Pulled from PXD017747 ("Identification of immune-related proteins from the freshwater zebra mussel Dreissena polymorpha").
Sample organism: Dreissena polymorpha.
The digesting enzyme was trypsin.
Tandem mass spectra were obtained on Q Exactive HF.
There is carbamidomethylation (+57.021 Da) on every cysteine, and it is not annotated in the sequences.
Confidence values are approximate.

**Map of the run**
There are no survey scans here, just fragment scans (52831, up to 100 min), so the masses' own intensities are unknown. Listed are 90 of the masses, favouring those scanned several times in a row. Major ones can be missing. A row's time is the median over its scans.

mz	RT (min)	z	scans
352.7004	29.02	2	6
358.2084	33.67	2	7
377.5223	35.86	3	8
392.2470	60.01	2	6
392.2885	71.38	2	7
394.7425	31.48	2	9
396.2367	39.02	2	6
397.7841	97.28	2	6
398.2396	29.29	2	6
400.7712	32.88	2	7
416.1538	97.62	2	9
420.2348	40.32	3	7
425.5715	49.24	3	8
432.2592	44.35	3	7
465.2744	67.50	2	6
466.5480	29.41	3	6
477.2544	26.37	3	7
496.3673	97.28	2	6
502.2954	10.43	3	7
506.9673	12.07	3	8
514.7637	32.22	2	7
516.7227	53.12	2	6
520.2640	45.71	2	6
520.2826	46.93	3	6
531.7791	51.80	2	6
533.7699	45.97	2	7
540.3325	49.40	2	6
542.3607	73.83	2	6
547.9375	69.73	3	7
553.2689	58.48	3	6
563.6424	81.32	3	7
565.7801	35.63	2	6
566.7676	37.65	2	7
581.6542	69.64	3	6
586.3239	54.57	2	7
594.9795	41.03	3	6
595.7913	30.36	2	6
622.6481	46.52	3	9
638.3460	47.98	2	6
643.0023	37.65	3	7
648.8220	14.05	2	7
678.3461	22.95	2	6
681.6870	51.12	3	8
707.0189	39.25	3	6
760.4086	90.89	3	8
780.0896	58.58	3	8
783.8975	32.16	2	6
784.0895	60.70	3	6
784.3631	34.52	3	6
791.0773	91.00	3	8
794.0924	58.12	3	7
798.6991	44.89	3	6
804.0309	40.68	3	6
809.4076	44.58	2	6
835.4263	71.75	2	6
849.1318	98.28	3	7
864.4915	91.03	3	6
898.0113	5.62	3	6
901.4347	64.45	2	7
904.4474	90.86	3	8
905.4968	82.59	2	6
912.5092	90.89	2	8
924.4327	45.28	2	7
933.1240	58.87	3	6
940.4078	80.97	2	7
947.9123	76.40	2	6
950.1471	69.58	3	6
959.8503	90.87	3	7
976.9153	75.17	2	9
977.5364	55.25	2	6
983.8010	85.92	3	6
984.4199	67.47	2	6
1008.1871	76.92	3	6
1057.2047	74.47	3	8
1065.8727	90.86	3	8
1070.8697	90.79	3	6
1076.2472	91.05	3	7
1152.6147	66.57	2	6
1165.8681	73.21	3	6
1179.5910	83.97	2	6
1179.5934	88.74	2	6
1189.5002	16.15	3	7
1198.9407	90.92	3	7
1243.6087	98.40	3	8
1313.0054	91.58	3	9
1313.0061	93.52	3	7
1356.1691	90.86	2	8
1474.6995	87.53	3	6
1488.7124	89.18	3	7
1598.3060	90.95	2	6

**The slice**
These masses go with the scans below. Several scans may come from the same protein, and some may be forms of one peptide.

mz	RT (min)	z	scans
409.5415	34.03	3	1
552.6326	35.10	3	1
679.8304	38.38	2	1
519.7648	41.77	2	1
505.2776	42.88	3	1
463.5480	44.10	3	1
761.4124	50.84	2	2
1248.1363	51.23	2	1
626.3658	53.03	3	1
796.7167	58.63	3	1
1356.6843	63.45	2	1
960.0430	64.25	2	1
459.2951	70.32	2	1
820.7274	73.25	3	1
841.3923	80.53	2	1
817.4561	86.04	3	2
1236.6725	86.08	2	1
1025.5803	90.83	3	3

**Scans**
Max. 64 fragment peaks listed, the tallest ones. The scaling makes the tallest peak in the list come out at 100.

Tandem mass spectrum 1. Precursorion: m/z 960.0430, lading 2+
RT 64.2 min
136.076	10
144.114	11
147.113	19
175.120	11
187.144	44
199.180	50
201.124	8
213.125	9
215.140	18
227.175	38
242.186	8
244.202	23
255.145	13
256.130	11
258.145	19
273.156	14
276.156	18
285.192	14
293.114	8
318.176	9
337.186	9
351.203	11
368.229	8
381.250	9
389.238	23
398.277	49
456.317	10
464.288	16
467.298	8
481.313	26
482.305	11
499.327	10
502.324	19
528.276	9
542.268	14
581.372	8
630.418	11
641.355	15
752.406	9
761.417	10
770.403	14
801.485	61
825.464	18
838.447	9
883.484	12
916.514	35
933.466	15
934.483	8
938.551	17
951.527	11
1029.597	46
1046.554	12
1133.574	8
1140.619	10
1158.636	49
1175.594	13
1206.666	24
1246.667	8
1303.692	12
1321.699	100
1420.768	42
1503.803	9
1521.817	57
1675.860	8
Interpreted peaks: 147.113 = y1, 276.156 = y2, 389.238 = y3, 502.324 = y4, 630.418 = y5, 801.485 = y7, 916.514 = y8, 1029.597 = y9, 1158.636 = y10, 1321.699 = y11, 1420.768 = y12, 1521.817 = y13, 761.417 = y13^2, 227.175 = b2, 398.277 = b3, 499.327 = b4, 258.145 = y2-H2O, 1140.619 = y10-H2O, 1303.692 = y11-H2O, 1503.803 = y13-H2O, 752.406 = y13-H2O^2, 838.447 = y14-NH3^2, 381.250 = b3-NH3, 481.313 = b4-H2O, 581.372 = b5-NH3, 199.180 = a2, 951.527 = prec-NH3^2, 201.124 = internal TV, 242.186 = internal KL, 255.145 = internal K(+43.01)T-H2O, 273.156 = internal K(+43.01)T, 285.192 = internal LK(+43.01), 293.114 = internal YE, 136.076 = Y immonium
Peptide: ILK(+43.01)TVYELDGNKLLEK
Probability: 0.90
Protein: Uncharacterized protein (DPMN_194090, A0A9D3Y3I4)

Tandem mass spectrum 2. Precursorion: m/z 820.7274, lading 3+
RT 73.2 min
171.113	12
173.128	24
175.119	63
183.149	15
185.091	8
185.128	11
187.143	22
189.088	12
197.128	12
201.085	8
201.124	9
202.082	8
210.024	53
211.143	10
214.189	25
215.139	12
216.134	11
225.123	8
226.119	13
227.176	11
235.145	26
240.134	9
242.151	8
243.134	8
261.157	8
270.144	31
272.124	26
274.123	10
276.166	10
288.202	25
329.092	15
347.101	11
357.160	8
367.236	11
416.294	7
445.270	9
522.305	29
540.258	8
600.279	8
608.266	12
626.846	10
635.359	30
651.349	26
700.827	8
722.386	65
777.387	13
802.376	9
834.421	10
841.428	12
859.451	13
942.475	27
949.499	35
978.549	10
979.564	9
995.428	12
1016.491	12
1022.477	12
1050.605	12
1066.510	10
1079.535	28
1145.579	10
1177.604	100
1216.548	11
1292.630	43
Interpreted peaks: 175.119 = y1, 276.166 = y2, 522.305 = y4, 651.349 = y5, 722.386 = y6, 949.499 = y8, 1177.604 = y10, 1292.630 = y11, 189.088 = b2, 270.144 = b3-H2O, 357.160 = internal PMQ
Peptide: STVSNWYNSKDPMQVAEFVTR as its M+1 isotope
Probability: 0.85
Protein: TROVE domain-containing protein (DPMN_153135, A0A9D4FIS4)

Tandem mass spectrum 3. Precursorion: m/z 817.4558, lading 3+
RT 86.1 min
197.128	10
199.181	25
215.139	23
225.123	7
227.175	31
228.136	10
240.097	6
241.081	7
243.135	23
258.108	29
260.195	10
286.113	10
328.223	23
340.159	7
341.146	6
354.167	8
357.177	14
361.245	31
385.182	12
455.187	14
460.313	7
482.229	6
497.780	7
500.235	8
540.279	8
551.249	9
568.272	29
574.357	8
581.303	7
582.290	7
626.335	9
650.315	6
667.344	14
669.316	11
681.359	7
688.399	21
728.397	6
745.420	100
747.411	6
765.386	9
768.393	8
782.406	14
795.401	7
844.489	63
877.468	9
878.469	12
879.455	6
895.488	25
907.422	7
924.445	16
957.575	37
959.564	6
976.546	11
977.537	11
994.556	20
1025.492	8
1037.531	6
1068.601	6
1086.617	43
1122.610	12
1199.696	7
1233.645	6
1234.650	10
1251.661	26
Interpreted peaks: 260.195 = y2, 361.245 = y3, 460.313 = y4, 574.357 = y5, 688.399 = y6, 745.420 = y7, 844.489 = y8, 957.575 = y9, 1086.617 = y10, 1199.696 = y11, 227.175 = b2, 328.223 = b3, 782.406 = b7, 895.488 = b8, 994.556 = b9, 1122.610 = b10, 1251.661 = b11, 728.397 = y7-NH3, 1068.601 = y10-H2O, 878.469 = b8-NH3, 976.546 = b9-H2O, 977.537 = b9-NH3, 1233.645 = b11-H2O, 199.181 = a2, 197.128 = internal LT-H2O, 215.139 = internal LT, 225.123 = internal EI-H2O, 228.136 = internal NI, 240.097 = internal QE-H2O, 243.135 = internal EI, 258.108 = internal QE, 286.113 = internal GNN, 341.146 = internal PEN, 357.177 = internal VQE, 385.182 = internal VGNN, 455.187 = internal PENN, 500.235 = internal QEIE, 568.272 = internal PENNI, 667.344 = internal PENNIV
Peptide: LLTPENNIVQEIEIVGNNVTLK
Probability: 0.99
Protein: Uncharacterized protein (DPMN_194090, A0A9D3Y3I4)

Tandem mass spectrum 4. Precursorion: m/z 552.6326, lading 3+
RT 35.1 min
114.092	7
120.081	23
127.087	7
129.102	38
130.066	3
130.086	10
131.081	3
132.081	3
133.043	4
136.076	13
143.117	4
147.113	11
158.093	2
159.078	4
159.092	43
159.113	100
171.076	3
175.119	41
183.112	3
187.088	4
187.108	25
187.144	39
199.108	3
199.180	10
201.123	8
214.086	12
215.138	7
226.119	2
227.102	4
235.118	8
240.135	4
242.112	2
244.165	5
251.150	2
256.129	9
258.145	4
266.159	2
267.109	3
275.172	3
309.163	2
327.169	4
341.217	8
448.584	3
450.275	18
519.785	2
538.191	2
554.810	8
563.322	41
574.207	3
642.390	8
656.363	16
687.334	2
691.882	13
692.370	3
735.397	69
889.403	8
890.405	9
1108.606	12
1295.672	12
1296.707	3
Interpreted peaks: 175.119 = y1, 642.390 = y5, 450.275 = y7^2, 563.322 = y9^2, 656.363 = y10^2, 691.882 = y11^2, 735.397 = y12^2, 187.108 = b2, 158.093 = y1-NH3, 1108.606 = y9-NH3, 554.810 = y9-NH3^2, 256.129 = b3-H2O, 327.169 = b4-H2O, 159.113 = a2, 131.081 = internal SA-CO, 159.078 = internal SA, 199.108 = internal PE-CO, 227.102 = internal PE, 240.135 = internal VSA-H2O, 258.145 = internal VSA, 159.092 = W immonium
Peptide: SVSAWPETRPEIKR
Probability: 0.99
Protein: Peptidase M20 dimerisation domain-containing protein (DPMN_000796, A0A9D4RS62)

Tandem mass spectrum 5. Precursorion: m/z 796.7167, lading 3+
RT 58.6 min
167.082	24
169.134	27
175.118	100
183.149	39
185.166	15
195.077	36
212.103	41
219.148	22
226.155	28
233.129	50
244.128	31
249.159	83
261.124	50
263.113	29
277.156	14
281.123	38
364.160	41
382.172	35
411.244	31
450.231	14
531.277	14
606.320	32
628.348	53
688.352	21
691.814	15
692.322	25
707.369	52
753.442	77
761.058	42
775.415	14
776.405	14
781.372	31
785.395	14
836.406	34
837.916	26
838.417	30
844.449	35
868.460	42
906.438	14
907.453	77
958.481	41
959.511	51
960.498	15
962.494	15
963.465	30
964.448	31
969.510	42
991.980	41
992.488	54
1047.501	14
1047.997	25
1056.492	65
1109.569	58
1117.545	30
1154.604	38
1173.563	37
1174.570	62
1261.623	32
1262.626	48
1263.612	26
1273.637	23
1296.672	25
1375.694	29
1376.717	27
Interpreted peaks: 175.118 = y1, 450.231 = y4, 606.320 = y6, 707.369 = y7, 836.406 = y8, 907.453 = y9, 781.372 = y14^2, 837.916 = y15^2, 906.438 = y16^2, 963.465 = y17^2, 991.980 = y18^2, 1056.492 = y19^2, 277.156 = b2, 691.814 = b11^2, 1117.545 = y11-NH3, 1047.501 = y19-H2O^2, 1047.997 = b19-H2O^2, 249.159 = a2, 244.128 = internal GVS, 838.417 = y15^2 13C, 992.488 = y18^2 13C
Peptide: YLEGNHLIYEQVAETGVSSTR plus a sodium ion in place of a proton (+21.982 Da), site not determined
Probability: 0.90
Protein: Uncharacterized protein (DPMN_194090, A0A9D3Y3I4)

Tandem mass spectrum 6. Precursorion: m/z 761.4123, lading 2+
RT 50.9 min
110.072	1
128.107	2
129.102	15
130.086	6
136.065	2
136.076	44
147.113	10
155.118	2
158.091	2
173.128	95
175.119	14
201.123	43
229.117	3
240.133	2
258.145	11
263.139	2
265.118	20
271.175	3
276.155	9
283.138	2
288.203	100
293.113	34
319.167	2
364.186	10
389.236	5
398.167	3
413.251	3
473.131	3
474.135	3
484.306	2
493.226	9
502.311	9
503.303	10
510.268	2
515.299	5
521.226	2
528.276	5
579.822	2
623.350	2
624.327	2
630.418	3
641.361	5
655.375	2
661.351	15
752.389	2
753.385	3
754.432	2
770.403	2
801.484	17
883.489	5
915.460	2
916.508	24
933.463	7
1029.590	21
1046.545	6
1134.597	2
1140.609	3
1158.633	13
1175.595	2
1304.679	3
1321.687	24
Compared with scan 1, this peptide measures about 397.26 Da lighter. Shared peaks include scan 1's y2, y3, y5, y7, y8, y9, y10 and y11.
Interpreted peaks: 147.113 = y1, 276.155 = y2, 389.236 = y3, 630.418 = y5, 801.484 = y7, 916.508 = y8, 1029.590 = y9, 515.299 = y9^2, 1158.633 = y10, 579.822 = y10^2, 1321.687 = y11, 661.351 = y11^2, 201.123 = b2, 364.186 = b3, 493.226 = b4, 129.102 = y1-H2O, 130.086 = y1-NH3, 258.145 = y2-H2O, 1304.679 = y11-NH3, 173.128 = a2, 229.117 = internal LD, 263.139 = internal VY, 265.118 = internal YE-CO, 293.113 = internal YE, 413.251 = internal GNKL, 521.226 = internal YELD, 136.076 = Y immonium
Peptide: TVYELDGNKLLEK
Probability: 0.99
Protein: Uncharacterized protein (DPMN_194090, A0A9D3Y3I4)

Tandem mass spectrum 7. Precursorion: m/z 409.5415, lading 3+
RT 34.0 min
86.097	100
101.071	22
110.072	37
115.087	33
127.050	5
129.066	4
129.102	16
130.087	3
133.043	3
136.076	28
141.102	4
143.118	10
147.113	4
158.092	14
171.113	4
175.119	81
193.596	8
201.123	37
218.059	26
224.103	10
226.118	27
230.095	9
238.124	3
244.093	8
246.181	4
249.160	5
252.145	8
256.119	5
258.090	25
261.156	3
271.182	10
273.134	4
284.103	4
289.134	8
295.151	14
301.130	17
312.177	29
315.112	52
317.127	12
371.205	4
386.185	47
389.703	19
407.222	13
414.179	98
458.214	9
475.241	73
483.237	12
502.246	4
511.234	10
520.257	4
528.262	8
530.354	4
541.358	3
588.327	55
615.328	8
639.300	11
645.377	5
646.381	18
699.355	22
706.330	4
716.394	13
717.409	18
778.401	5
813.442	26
Interpreted peaks: 175.119 = y1, 312.177 = y2, 475.241 = y3, 238.124 = y3^2, 588.327 = y4, 813.442 = y6, 407.222 = y6^2, 258.090 = b2, 315.112 = b3, 414.179 = b4, 511.234 = b5, 158.092 = y1-NH3, 295.151 = y2-NH3, 458.214 = y3-NH3, 699.355 = y5-NH3, 230.095 = a2, 386.185 = a4, 483.237 = a5, 218.059 = internal CG, 226.118 = internal PQ, 273.134 = internal YH-CO, 301.130 = internal YH, 317.127 = internal CGV, 86.097 = L/I immonium, 101.071 = Q immonium, 110.072 = H immonium, 133.043 = C(cam) immonium, 136.076 = Y immonium
Peptide: PCGVPQIYHR
Probability: 0.99
Protein: Small ribosomal subunit protein uS4 (DPMN_034282, A0A9D4M6J5)

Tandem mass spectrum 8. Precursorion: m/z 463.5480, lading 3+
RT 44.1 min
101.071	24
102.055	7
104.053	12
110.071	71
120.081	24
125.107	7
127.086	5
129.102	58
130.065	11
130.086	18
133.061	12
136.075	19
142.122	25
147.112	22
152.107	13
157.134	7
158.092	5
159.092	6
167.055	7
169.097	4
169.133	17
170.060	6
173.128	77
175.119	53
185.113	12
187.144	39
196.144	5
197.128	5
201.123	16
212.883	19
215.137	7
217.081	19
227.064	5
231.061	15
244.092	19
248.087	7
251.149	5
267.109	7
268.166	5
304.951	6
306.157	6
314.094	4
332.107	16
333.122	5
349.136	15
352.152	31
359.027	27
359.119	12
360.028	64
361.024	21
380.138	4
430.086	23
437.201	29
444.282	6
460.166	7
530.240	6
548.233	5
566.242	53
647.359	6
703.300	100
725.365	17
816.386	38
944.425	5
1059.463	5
Interpreted peaks: 175.119 = y1, 306.157 = y2, 437.201 = y3, 566.242 = y4, 703.300 = y5, 352.152 = y5^2, 816.386 = y6, 1059.463 = y8, 530.240 = y8^2, 215.137 = b2, 158.092 = y1-NH3, 548.233 = y4-H2O, 197.128 = b2-H2O, 187.144 = a2, 332.107 = internal TDD, 359.119 = internal DDQ, 460.166 = internal TDDQ, 101.071 = Q immonium, 102.055 = E immonium, 104.053 = M immonium, 110.071 = H immonium
Peptide: LTDDQIHEMMR
Probability: 0.99
Protein: EF-hand domain-containing protein (DPMN_183319, A0A9D4DFU4)

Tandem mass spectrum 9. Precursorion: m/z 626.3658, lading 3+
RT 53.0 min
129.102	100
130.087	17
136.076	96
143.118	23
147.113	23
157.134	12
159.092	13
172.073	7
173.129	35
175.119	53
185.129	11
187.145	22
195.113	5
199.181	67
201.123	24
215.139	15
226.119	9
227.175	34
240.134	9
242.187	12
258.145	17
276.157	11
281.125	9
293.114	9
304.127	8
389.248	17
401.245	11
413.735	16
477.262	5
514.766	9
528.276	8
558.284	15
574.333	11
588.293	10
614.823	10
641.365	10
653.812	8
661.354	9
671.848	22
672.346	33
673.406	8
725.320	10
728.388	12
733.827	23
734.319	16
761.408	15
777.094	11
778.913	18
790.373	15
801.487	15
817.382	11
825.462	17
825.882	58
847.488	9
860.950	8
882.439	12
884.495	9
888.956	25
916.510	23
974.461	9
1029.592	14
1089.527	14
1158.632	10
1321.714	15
Interpreted peaks: 147.113 = y1, 276.157 = y2, 801.487 = y7, 401.245 = y7^2, 916.510 = y8, 1029.592 = y9, 1158.632 = y10, 1321.714 = y11, 661.354 = y11^2, 761.408 = y13^2, 825.462 = y14^2, 227.175 = b2, 847.488 = b7, 129.102 = y1-H2O, 130.087 = y1-NH3, 258.145 = y2-H2O, 614.823 = b11-H2O^2, 199.181 = a2, 136.076 = Y immonium
Peptide: ILKTVYELDGNKLLEK as its M+1 isotope
Probability: 0.99
Protein: Uncharacterized protein (DPMN_194090, A0A9D3Y3I4)

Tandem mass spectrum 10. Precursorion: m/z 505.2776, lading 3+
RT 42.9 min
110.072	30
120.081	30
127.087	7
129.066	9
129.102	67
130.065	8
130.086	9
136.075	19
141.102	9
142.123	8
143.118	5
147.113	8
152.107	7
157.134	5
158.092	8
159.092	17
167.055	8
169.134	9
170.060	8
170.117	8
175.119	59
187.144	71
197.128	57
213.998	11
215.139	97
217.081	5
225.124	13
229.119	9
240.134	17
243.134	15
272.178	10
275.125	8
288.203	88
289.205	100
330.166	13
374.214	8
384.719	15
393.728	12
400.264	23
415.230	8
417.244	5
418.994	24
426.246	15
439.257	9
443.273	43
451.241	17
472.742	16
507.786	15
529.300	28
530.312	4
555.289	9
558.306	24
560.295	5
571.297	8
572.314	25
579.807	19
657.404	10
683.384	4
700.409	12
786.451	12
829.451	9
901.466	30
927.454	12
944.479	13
Interpreted peaks: 175.119 = y1, 443.273 = y3, 572.314 = y4, 700.409 = y5, 829.451 = y6, 415.230 = y6^2, 944.479 = y7, 472.742 = y7^2, 579.807 = y9^2, 243.134 = b2, 158.092 = y1-NH3, 426.246 = y3-NH3, 555.289 = y4-NH3, 683.384 = y5-NH3, 927.454 = y7-NH3, 571.297 = y9-NH3^2, 225.124 = b2-H2O, 439.257 = b4-H2O, 215.139 = a2, 330.166 = internal TLD
Peptide: ELLTLDEKEPK(+43.01)R
Probability: 0.90
Protein: Small ribosomal subunit protein uS4 (DPMN_034282, A0A9D4M6J5)

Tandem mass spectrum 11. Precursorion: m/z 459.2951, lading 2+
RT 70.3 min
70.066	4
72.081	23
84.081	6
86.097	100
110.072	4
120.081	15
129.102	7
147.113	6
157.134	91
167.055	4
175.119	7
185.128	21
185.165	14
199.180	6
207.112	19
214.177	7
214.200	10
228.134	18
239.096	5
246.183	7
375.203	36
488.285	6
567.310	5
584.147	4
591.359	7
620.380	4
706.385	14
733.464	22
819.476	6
Interpreted peaks: 147.113 = y1, 246.183 = y2, 620.380 = y5, 733.464 = y6, 185.128 = b2, 129.102 = y1-H2O, 157.134 = a2, 228.134 = internal LN, 375.203 = internal LNF, 488.285 = internal ILNF, 72.081 = V immonium, 84.081 = K-NH3 immonium, 86.097 = L/I immonium, 120.081 = F immonium
Peptide: AILNFIVK
Probability: 0.95
Protein: procollagen-lysine 5-dioxygenase (DPMN_122866, A0A9D4JUV0)

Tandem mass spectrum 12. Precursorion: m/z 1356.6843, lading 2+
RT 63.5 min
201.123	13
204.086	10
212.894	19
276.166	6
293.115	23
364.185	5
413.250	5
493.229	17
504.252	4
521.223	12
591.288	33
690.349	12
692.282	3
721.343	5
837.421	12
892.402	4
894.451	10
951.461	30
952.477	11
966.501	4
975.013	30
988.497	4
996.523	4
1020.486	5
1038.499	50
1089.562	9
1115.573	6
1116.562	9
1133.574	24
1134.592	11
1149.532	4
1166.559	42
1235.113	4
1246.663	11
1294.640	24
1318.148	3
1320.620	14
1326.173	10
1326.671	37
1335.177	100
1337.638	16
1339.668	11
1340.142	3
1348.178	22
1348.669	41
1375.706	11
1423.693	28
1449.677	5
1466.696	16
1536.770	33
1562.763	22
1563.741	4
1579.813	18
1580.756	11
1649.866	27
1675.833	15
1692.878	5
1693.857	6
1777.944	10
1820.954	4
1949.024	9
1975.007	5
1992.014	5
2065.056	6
Relative to scan 6, the neutral mass is about 1190.54 Da heavier. Shared peaks include that scan's b2, b3 and b4. Moved by the same mass: scan 6's y1 to 1337.638 (y12 here), y2 to 1466.696 (y13 here), y3 to 1579.813 (y14 here), y5 to 1820.954 (y16 here), y7 to 1992.014 (y18 here).
Interpreted peaks: 276.166 = y2, 504.252 = y4, 591.288 = y5, 690.349 = y6, 837.421 = y7, 894.451 = y8, 951.461 = y9, 1038.499 = y10, 1166.559 = y11, 1337.638 = y12, 1466.696 = y13, 1579.813 = y14, 1692.878 = y15, 1820.954 = y16, 1992.014 = y18, 996.523 = y18^2, 201.123 = b2, 364.185 = b3, 493.229 = b4, 721.343 = b6, 892.402 = b8, 1020.486 = b9, 1133.574 = b10, 1246.663 = b11, 1375.706 = b12, 1149.532 = y11-NH3, 1320.620 = y12-NH3, 1449.677 = y13-NH3, 1562.763 = y14-NH3, 1675.833 = y15-NH3, 1975.007 = y18-NH3, 1115.573 = b10-H2O, 1116.562 = b10-NH3, 1348.178 = prec-NH3^2, 293.115 = internal YE, 413.250 = internal GNKL, 521.223 = internal YELD, 1348.669 = prec-NH3^2 13C
Peptide: TVYELDGNKLLEK(+43.01)QSGGFVSNNTR
Probability: 0.90
Protein: Uncharacterized protein (DPMN_194090, A0A9D3Y3I4)

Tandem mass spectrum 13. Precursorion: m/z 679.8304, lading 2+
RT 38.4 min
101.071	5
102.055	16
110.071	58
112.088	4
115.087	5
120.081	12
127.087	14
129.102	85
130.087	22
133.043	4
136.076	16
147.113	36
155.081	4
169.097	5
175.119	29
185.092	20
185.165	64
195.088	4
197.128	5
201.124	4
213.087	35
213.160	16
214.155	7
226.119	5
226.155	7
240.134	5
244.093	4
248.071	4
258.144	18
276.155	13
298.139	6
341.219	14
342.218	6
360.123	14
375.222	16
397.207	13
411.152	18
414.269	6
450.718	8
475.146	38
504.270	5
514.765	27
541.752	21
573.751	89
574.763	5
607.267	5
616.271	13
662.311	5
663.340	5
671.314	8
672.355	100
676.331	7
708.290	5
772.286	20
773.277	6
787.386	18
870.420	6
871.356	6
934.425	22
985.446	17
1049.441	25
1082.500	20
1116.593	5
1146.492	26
Interpreted peaks: 147.113 = y1, 276.155 = y2, 375.222 = y3, 504.270 = y4, 672.355 = y6, 787.386 = y7, 934.425 = y8, 1049.441 = y9, 1146.492 = y10, 573.751 = y10^2, 213.160 = b2, 129.102 = y1-H2O, 130.087 = y1-NH3, 258.144 = y2-H2O, 870.420 = y8-CH4SO, 985.446 = y9-CH4SO, 1082.500 = y10-CH4SO, 541.752 = y10-CH4SO^2, 185.165 = a2, 671.314 = prec-NH3^2, 169.097 = internal PA, 185.092 = internal PD-CO, 197.128 = internal VP, 213.087 = internal PD, 298.139 = internal PAE, 360.123 = internal PDM(+15.99), 397.207 = internal PAEV, 475.146 = internal PDM(+15.99)D, 102.055 = E immonium
Peptide: LVPDM(+15.99)DPAEVEK
Probability: 0.99
Protein: Peptidase M20 dimerisation domain-containing protein (DPMN_000796, A0A9D4RS62)

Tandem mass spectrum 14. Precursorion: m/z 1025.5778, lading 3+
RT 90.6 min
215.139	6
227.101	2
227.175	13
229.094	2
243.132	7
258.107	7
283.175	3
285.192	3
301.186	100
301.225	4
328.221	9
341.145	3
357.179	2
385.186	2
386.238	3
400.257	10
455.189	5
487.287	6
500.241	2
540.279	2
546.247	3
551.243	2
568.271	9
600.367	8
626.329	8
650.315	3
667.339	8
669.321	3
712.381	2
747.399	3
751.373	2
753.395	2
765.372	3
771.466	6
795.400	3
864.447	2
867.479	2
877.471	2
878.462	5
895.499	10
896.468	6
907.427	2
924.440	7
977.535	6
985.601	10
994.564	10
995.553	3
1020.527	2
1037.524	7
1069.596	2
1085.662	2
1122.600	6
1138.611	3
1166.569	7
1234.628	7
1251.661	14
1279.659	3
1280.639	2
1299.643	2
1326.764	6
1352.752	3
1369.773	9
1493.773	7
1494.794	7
Against scan 3, this peptide measures about 624.37 Da heavier. Recurring here: scan 3's b2, b3, b8, b9, b10 and b11. Moved by the same mass: that scan's y3 to 985.601 (y9 here), y7 to 1369.773 (y13 here).
Interpreted peaks: 301.186 = y3, 400.257 = y4, 487.287 = y5, 600.367 = y6, 771.466 = y7, 386.238 = y7^2, 985.601 = y9, 1369.773 = y13, 227.175 = b2, 328.221 = b3, 895.499 = b8, 994.564 = b9, 1122.600 = b10, 1251.661 = b11, 1493.773 = b13, 283.175 = y3-H2O, 1352.752 = y13-NH3, 765.372 = b7-NH3, 877.471 = b8-H2O, 878.462 = b8-NH3, 977.535 = b9-NH3, 1234.628 = b11-NH3, 215.139 = internal LT, 227.101 = internal PE, 229.094 = internal NN, 243.132 = internal EI, 258.107 = internal QE, 285.192 = internal LK(+43.01), 341.145 = internal PEN, 357.179 = internal VQE, 455.189 = internal PENN, 568.271 = internal PENNI, 667.339 = internal PENNIV
Peptide: LLTPENNIVQEIEIVGNNVTLK(+43.01)LSVPGK
Probability: 0.90
Protein: Uncharacterized protein (DPMN_194090, A0A9D3Y3I4)

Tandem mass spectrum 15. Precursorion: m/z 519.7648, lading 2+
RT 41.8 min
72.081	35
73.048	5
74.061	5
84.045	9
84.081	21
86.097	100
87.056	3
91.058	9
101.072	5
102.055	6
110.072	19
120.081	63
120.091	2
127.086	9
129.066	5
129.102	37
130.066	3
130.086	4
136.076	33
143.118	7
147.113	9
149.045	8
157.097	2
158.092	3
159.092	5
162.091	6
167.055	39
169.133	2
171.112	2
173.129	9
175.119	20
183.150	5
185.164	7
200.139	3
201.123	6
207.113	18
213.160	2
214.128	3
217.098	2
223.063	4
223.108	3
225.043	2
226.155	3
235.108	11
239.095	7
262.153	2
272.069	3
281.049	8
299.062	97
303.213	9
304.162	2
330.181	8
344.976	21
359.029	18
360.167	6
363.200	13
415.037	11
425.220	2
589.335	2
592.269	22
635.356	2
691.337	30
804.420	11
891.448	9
Interpreted peaks: 175.119 = y1, 262.153 = y2, 363.200 = y3, 592.269 = y5, 691.337 = y6, 804.420 = y7, 891.448 = y8, 235.108 = b2, 158.092 = y1-NH3, 217.098 = b2-H2O, 330.181 = b3-H2O, 207.113 = a2, 173.129 = internal SI-CO, 185.164 = internal IV-CO, 201.123 = internal SI, 213.160 = internal IV, 72.081 = V immonium, 74.061 = T immonium, 86.097 = L/I immonium, 87.056 = N immonium, 120.081 = F immonium
Peptide: FSIVNDTSR
Probability: 0.99
Protein: EF-hand domain-containing protein (DPMN_172829, A0A9D4E0H7)

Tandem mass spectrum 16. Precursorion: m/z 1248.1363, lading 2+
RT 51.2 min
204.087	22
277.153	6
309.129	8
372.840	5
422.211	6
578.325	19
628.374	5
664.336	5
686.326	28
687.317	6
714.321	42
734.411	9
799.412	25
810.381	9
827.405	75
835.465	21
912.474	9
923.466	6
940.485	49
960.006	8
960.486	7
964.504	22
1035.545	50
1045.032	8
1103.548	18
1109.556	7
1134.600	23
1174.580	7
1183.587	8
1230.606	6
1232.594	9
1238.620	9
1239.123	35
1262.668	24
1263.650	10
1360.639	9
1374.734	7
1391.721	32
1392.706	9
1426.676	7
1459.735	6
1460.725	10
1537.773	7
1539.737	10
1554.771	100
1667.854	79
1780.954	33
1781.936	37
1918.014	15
Interpreted peaks: 578.325 = y5, 734.411 = y7, 835.465 = y8, 964.504 = y9, 1035.545 = y10, 1134.600 = y11, 1262.668 = y12, 1391.721 = y13, 1554.771 = y14, 1667.854 = y15, 1780.954 = y16, 1918.014 = y17, 1045.032 = y19^2, 1109.556 = y20^2, 277.153 = b2, 714.321 = b6, 827.405 = b7, 940.485 = b8, 1103.548 = b9, 1232.594 = b10, 1360.639 = b11, 1459.735 = b12, 1174.580 = b21^2, 810.381 = b7-NH3, 923.466 = b8-NH3, 686.326 = a6, 799.412 = a7, 1238.620 = prec-H2O^2, 1239.123 = prec-NH3^2, 309.129 = internal GNH, 422.211 = internal GNHL
Peptide: YLEGNHLIYEQVAETGVSSTRK as its M+1 isotope
Probability: 0.99
Protein: Uncharacterized protein (DPMN_194090, A0A9D3Y3I4)

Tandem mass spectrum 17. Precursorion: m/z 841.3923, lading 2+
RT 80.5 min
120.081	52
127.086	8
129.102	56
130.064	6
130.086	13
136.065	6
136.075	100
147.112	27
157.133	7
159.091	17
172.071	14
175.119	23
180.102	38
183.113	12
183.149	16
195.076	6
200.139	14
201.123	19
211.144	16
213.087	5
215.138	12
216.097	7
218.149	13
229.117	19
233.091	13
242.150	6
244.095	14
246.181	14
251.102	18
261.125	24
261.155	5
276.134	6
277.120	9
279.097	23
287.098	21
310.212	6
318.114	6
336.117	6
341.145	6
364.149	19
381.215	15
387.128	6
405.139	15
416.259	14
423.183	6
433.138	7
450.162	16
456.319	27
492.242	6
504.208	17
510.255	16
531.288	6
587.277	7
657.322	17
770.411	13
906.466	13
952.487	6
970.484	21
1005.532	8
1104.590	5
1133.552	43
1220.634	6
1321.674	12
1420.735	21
Interpreted peaks: 147.112 = y1, 218.149 = y2, 381.215 = y3, 510.255 = y4, 657.322 = y5, 770.411 = y6, 970.484 = y8, 1133.552 = y9, 279.097 = b2, 336.117 = b3, 450.162 = b4, 129.102 = y1-H2O, 130.086 = y1-NH3, 200.139 = y2-H2O, 201.123 = y2-NH3, 492.242 = y4-H2O, 952.487 = y8-H2O, 433.138 = b4-NH3, 251.102 = a2, 172.071 = internal GN, 277.120 = internal FE, 287.098 = internal DGN, 364.149 = internal YEA, 120.081 = F immonium, 136.075 = Y immonium
Peptide: YDGNVYEALFEYAK
Probability: 0.99
Protein: Acyl-CoA oxidase C-terminal domain-containing protein (DPMN_100297, A0A9D4R910)

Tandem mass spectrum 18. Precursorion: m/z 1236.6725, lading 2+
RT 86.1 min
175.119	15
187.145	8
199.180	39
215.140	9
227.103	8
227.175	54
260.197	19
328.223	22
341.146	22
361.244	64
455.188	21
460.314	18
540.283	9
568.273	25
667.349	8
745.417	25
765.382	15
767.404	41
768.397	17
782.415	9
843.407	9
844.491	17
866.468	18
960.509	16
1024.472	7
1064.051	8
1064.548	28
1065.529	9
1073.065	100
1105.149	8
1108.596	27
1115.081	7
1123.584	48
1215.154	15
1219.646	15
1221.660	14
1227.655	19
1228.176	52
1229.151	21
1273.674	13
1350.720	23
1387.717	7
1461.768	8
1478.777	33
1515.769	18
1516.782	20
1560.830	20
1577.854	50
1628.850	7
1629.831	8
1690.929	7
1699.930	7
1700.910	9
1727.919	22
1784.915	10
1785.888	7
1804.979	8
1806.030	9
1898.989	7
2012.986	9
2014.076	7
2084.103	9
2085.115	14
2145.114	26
Against scan 3, the neutral mass is about 21.98 Da heavier. Shared peaks include that scan's b2, b3, b7, y2, y3, y4, y7 and y8. Shifted by that mass: scan 3's y10 to 1108.596.
Interpreted peaks: 260.197 = y2, 361.244 = y3, 460.314 = y4, 745.417 = y7, 844.491 = y8, 1108.596 = y10, 1350.720 = y12, 1478.777 = y13, 1577.854 = y14, 1690.929 = y15, 1804.979 = y16, 2145.114 = y19, 1073.065 = y19^2, 1123.584 = y20^2, 227.175 = b2, 328.223 = b3, 782.415 = b7, 1515.769 = b13, 1628.850 = b14, 1727.919 = b15, 1784.915 = b16, 1898.989 = b17, 667.349 = y12-NH3^2, 1461.768 = y13-NH3, 1560.830 = y14-NH3, 1064.051 = y19-H2O^2, 1064.548 = y19-NH3^2, 1115.081 = y20-NH3^2, 765.382 = b7-NH3, 199.180 = a2, 1699.930 = a15, 1227.655 = prec-H2O^2, 187.145 = internal LT-CO, 215.140 = internal LT, 227.103 = internal PE, 341.146 = internal PEN, 455.188 = internal PENN, 568.273 = internal PENNI, 1516.782 = b13 13C
Peptide: LLTPENNIVQEIEIVGNNVTLK + a sodium ion in place of a proton (+21.982 Da) (site open)
Probability: 0.90
Protein: Uncharacterized protein (DPMN_194090, A0A9D3Y3I4)

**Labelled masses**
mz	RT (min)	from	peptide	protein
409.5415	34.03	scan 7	PCGVPQIYHR	Small ribosomal subunit protein uS4 (A0A9D4M6J5)
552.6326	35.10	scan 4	SVSAWPETRPEIKR	Peptidase M20 dimerisation domain-containing protein (A0A9D4RS62)
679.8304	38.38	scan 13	LVPDM(+15.99)DPAEVEK	Peptidase M20 dimerisation domain-containing protein (A0A9D4RS62)
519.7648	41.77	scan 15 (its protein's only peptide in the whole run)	FSIVNDTSR	EF-hand domain-containing protein (A0A9D4E0H7) (rests on one peptide)
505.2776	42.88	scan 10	ELLTLDEKEPK(+43.01)R	Small ribosomal subunit protein uS4 (A0A9D4M6J5)
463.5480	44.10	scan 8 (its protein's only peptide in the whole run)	LTDDQIHEMMR	EF-hand domain-containing protein (A0A9D4DFU4) (rests on one peptide)
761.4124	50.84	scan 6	TVYELDGNKLLEK	Uncharacterized protein (A0A9D3Y3I4)
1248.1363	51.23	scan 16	YLEGNHLIYEQVAETGVSSTRK as its M+1 isotope	Uncharacterized protein (A0A9D3Y3I4)
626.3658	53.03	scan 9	ILKTVYELDGNKLLEK as its M+1 isotope	Uncharacterized protein (A0A9D3Y3I4)
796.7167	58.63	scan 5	YLEGNHLIYEQVAETGVSSTR + a sodium ion in place of a proton (+21.982 Da) (site open)	Uncharacterized protein (A0A9D3Y3I4)
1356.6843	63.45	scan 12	TVYELDGNKLLEK(+43.01)QSGGFVSNNTR	Uncharacterized protein (A0A9D3Y3I4)
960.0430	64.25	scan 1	ILK(+43.01)TVYELDGNKLLEK	Uncharacterized protein (A0A9D3Y3I4)
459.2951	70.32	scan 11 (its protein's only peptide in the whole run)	AILNFIVK	procollagen-lysine 5-dioxygenase (A0A9D4JUV0) (rests on one peptide)
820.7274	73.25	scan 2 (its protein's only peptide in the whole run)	STVSNWYNSKDPMQVAEFVTR as its M+1 isotope	TROVE domain-containing protein (A0A9D4FIS4) (rests on one peptide)
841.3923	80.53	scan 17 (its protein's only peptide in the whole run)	YDGNVYEALFEYAK	Acyl-CoA oxidase C-terminal domain-containing protein (A0A9D4R910) (rests on one peptide)
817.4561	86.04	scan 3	LLTPENNIVQEIEIVGNNVTLK	Uncharacterized protein (A0A9D3Y3I4)
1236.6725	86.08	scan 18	LLTPENNIVQEIEIVGNNVTLK, carrying a sodium ion in place of a proton (+21.982 Da) at an undetermined site	Uncharacterized protein (A0A9D3Y3I4)
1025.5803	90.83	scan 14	LLTPENNIVQEIEIVGNNVTLK(+43.01)LSVPGK	Uncharacterized protein (A0A9D3Y3I4)

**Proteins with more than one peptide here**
- Scans 1, 3, 5, 6, 9, 12, 14, 16 and 18: 7 peptides of Uncharacterized protein (DPMN_194090, A0A9D3Y3I4). These scans cover residues 39-66 and 87-135 of its 139 residues.
- Scans 4 and 13: 2 peptides of Peptidase M20 dimerisation domain-containing protein (DPMN_000796, A0A9D4RS62). These scans cover residues 27-40 and 341-352 of its 458 residues.
- Scans 7 and 10: 2 peptides of Small ribosomal subunit protein uS4 (DPMN_034282, A0A9D4M6J5). These scans cover residues 2-11 and 59-70 of its 104 residues.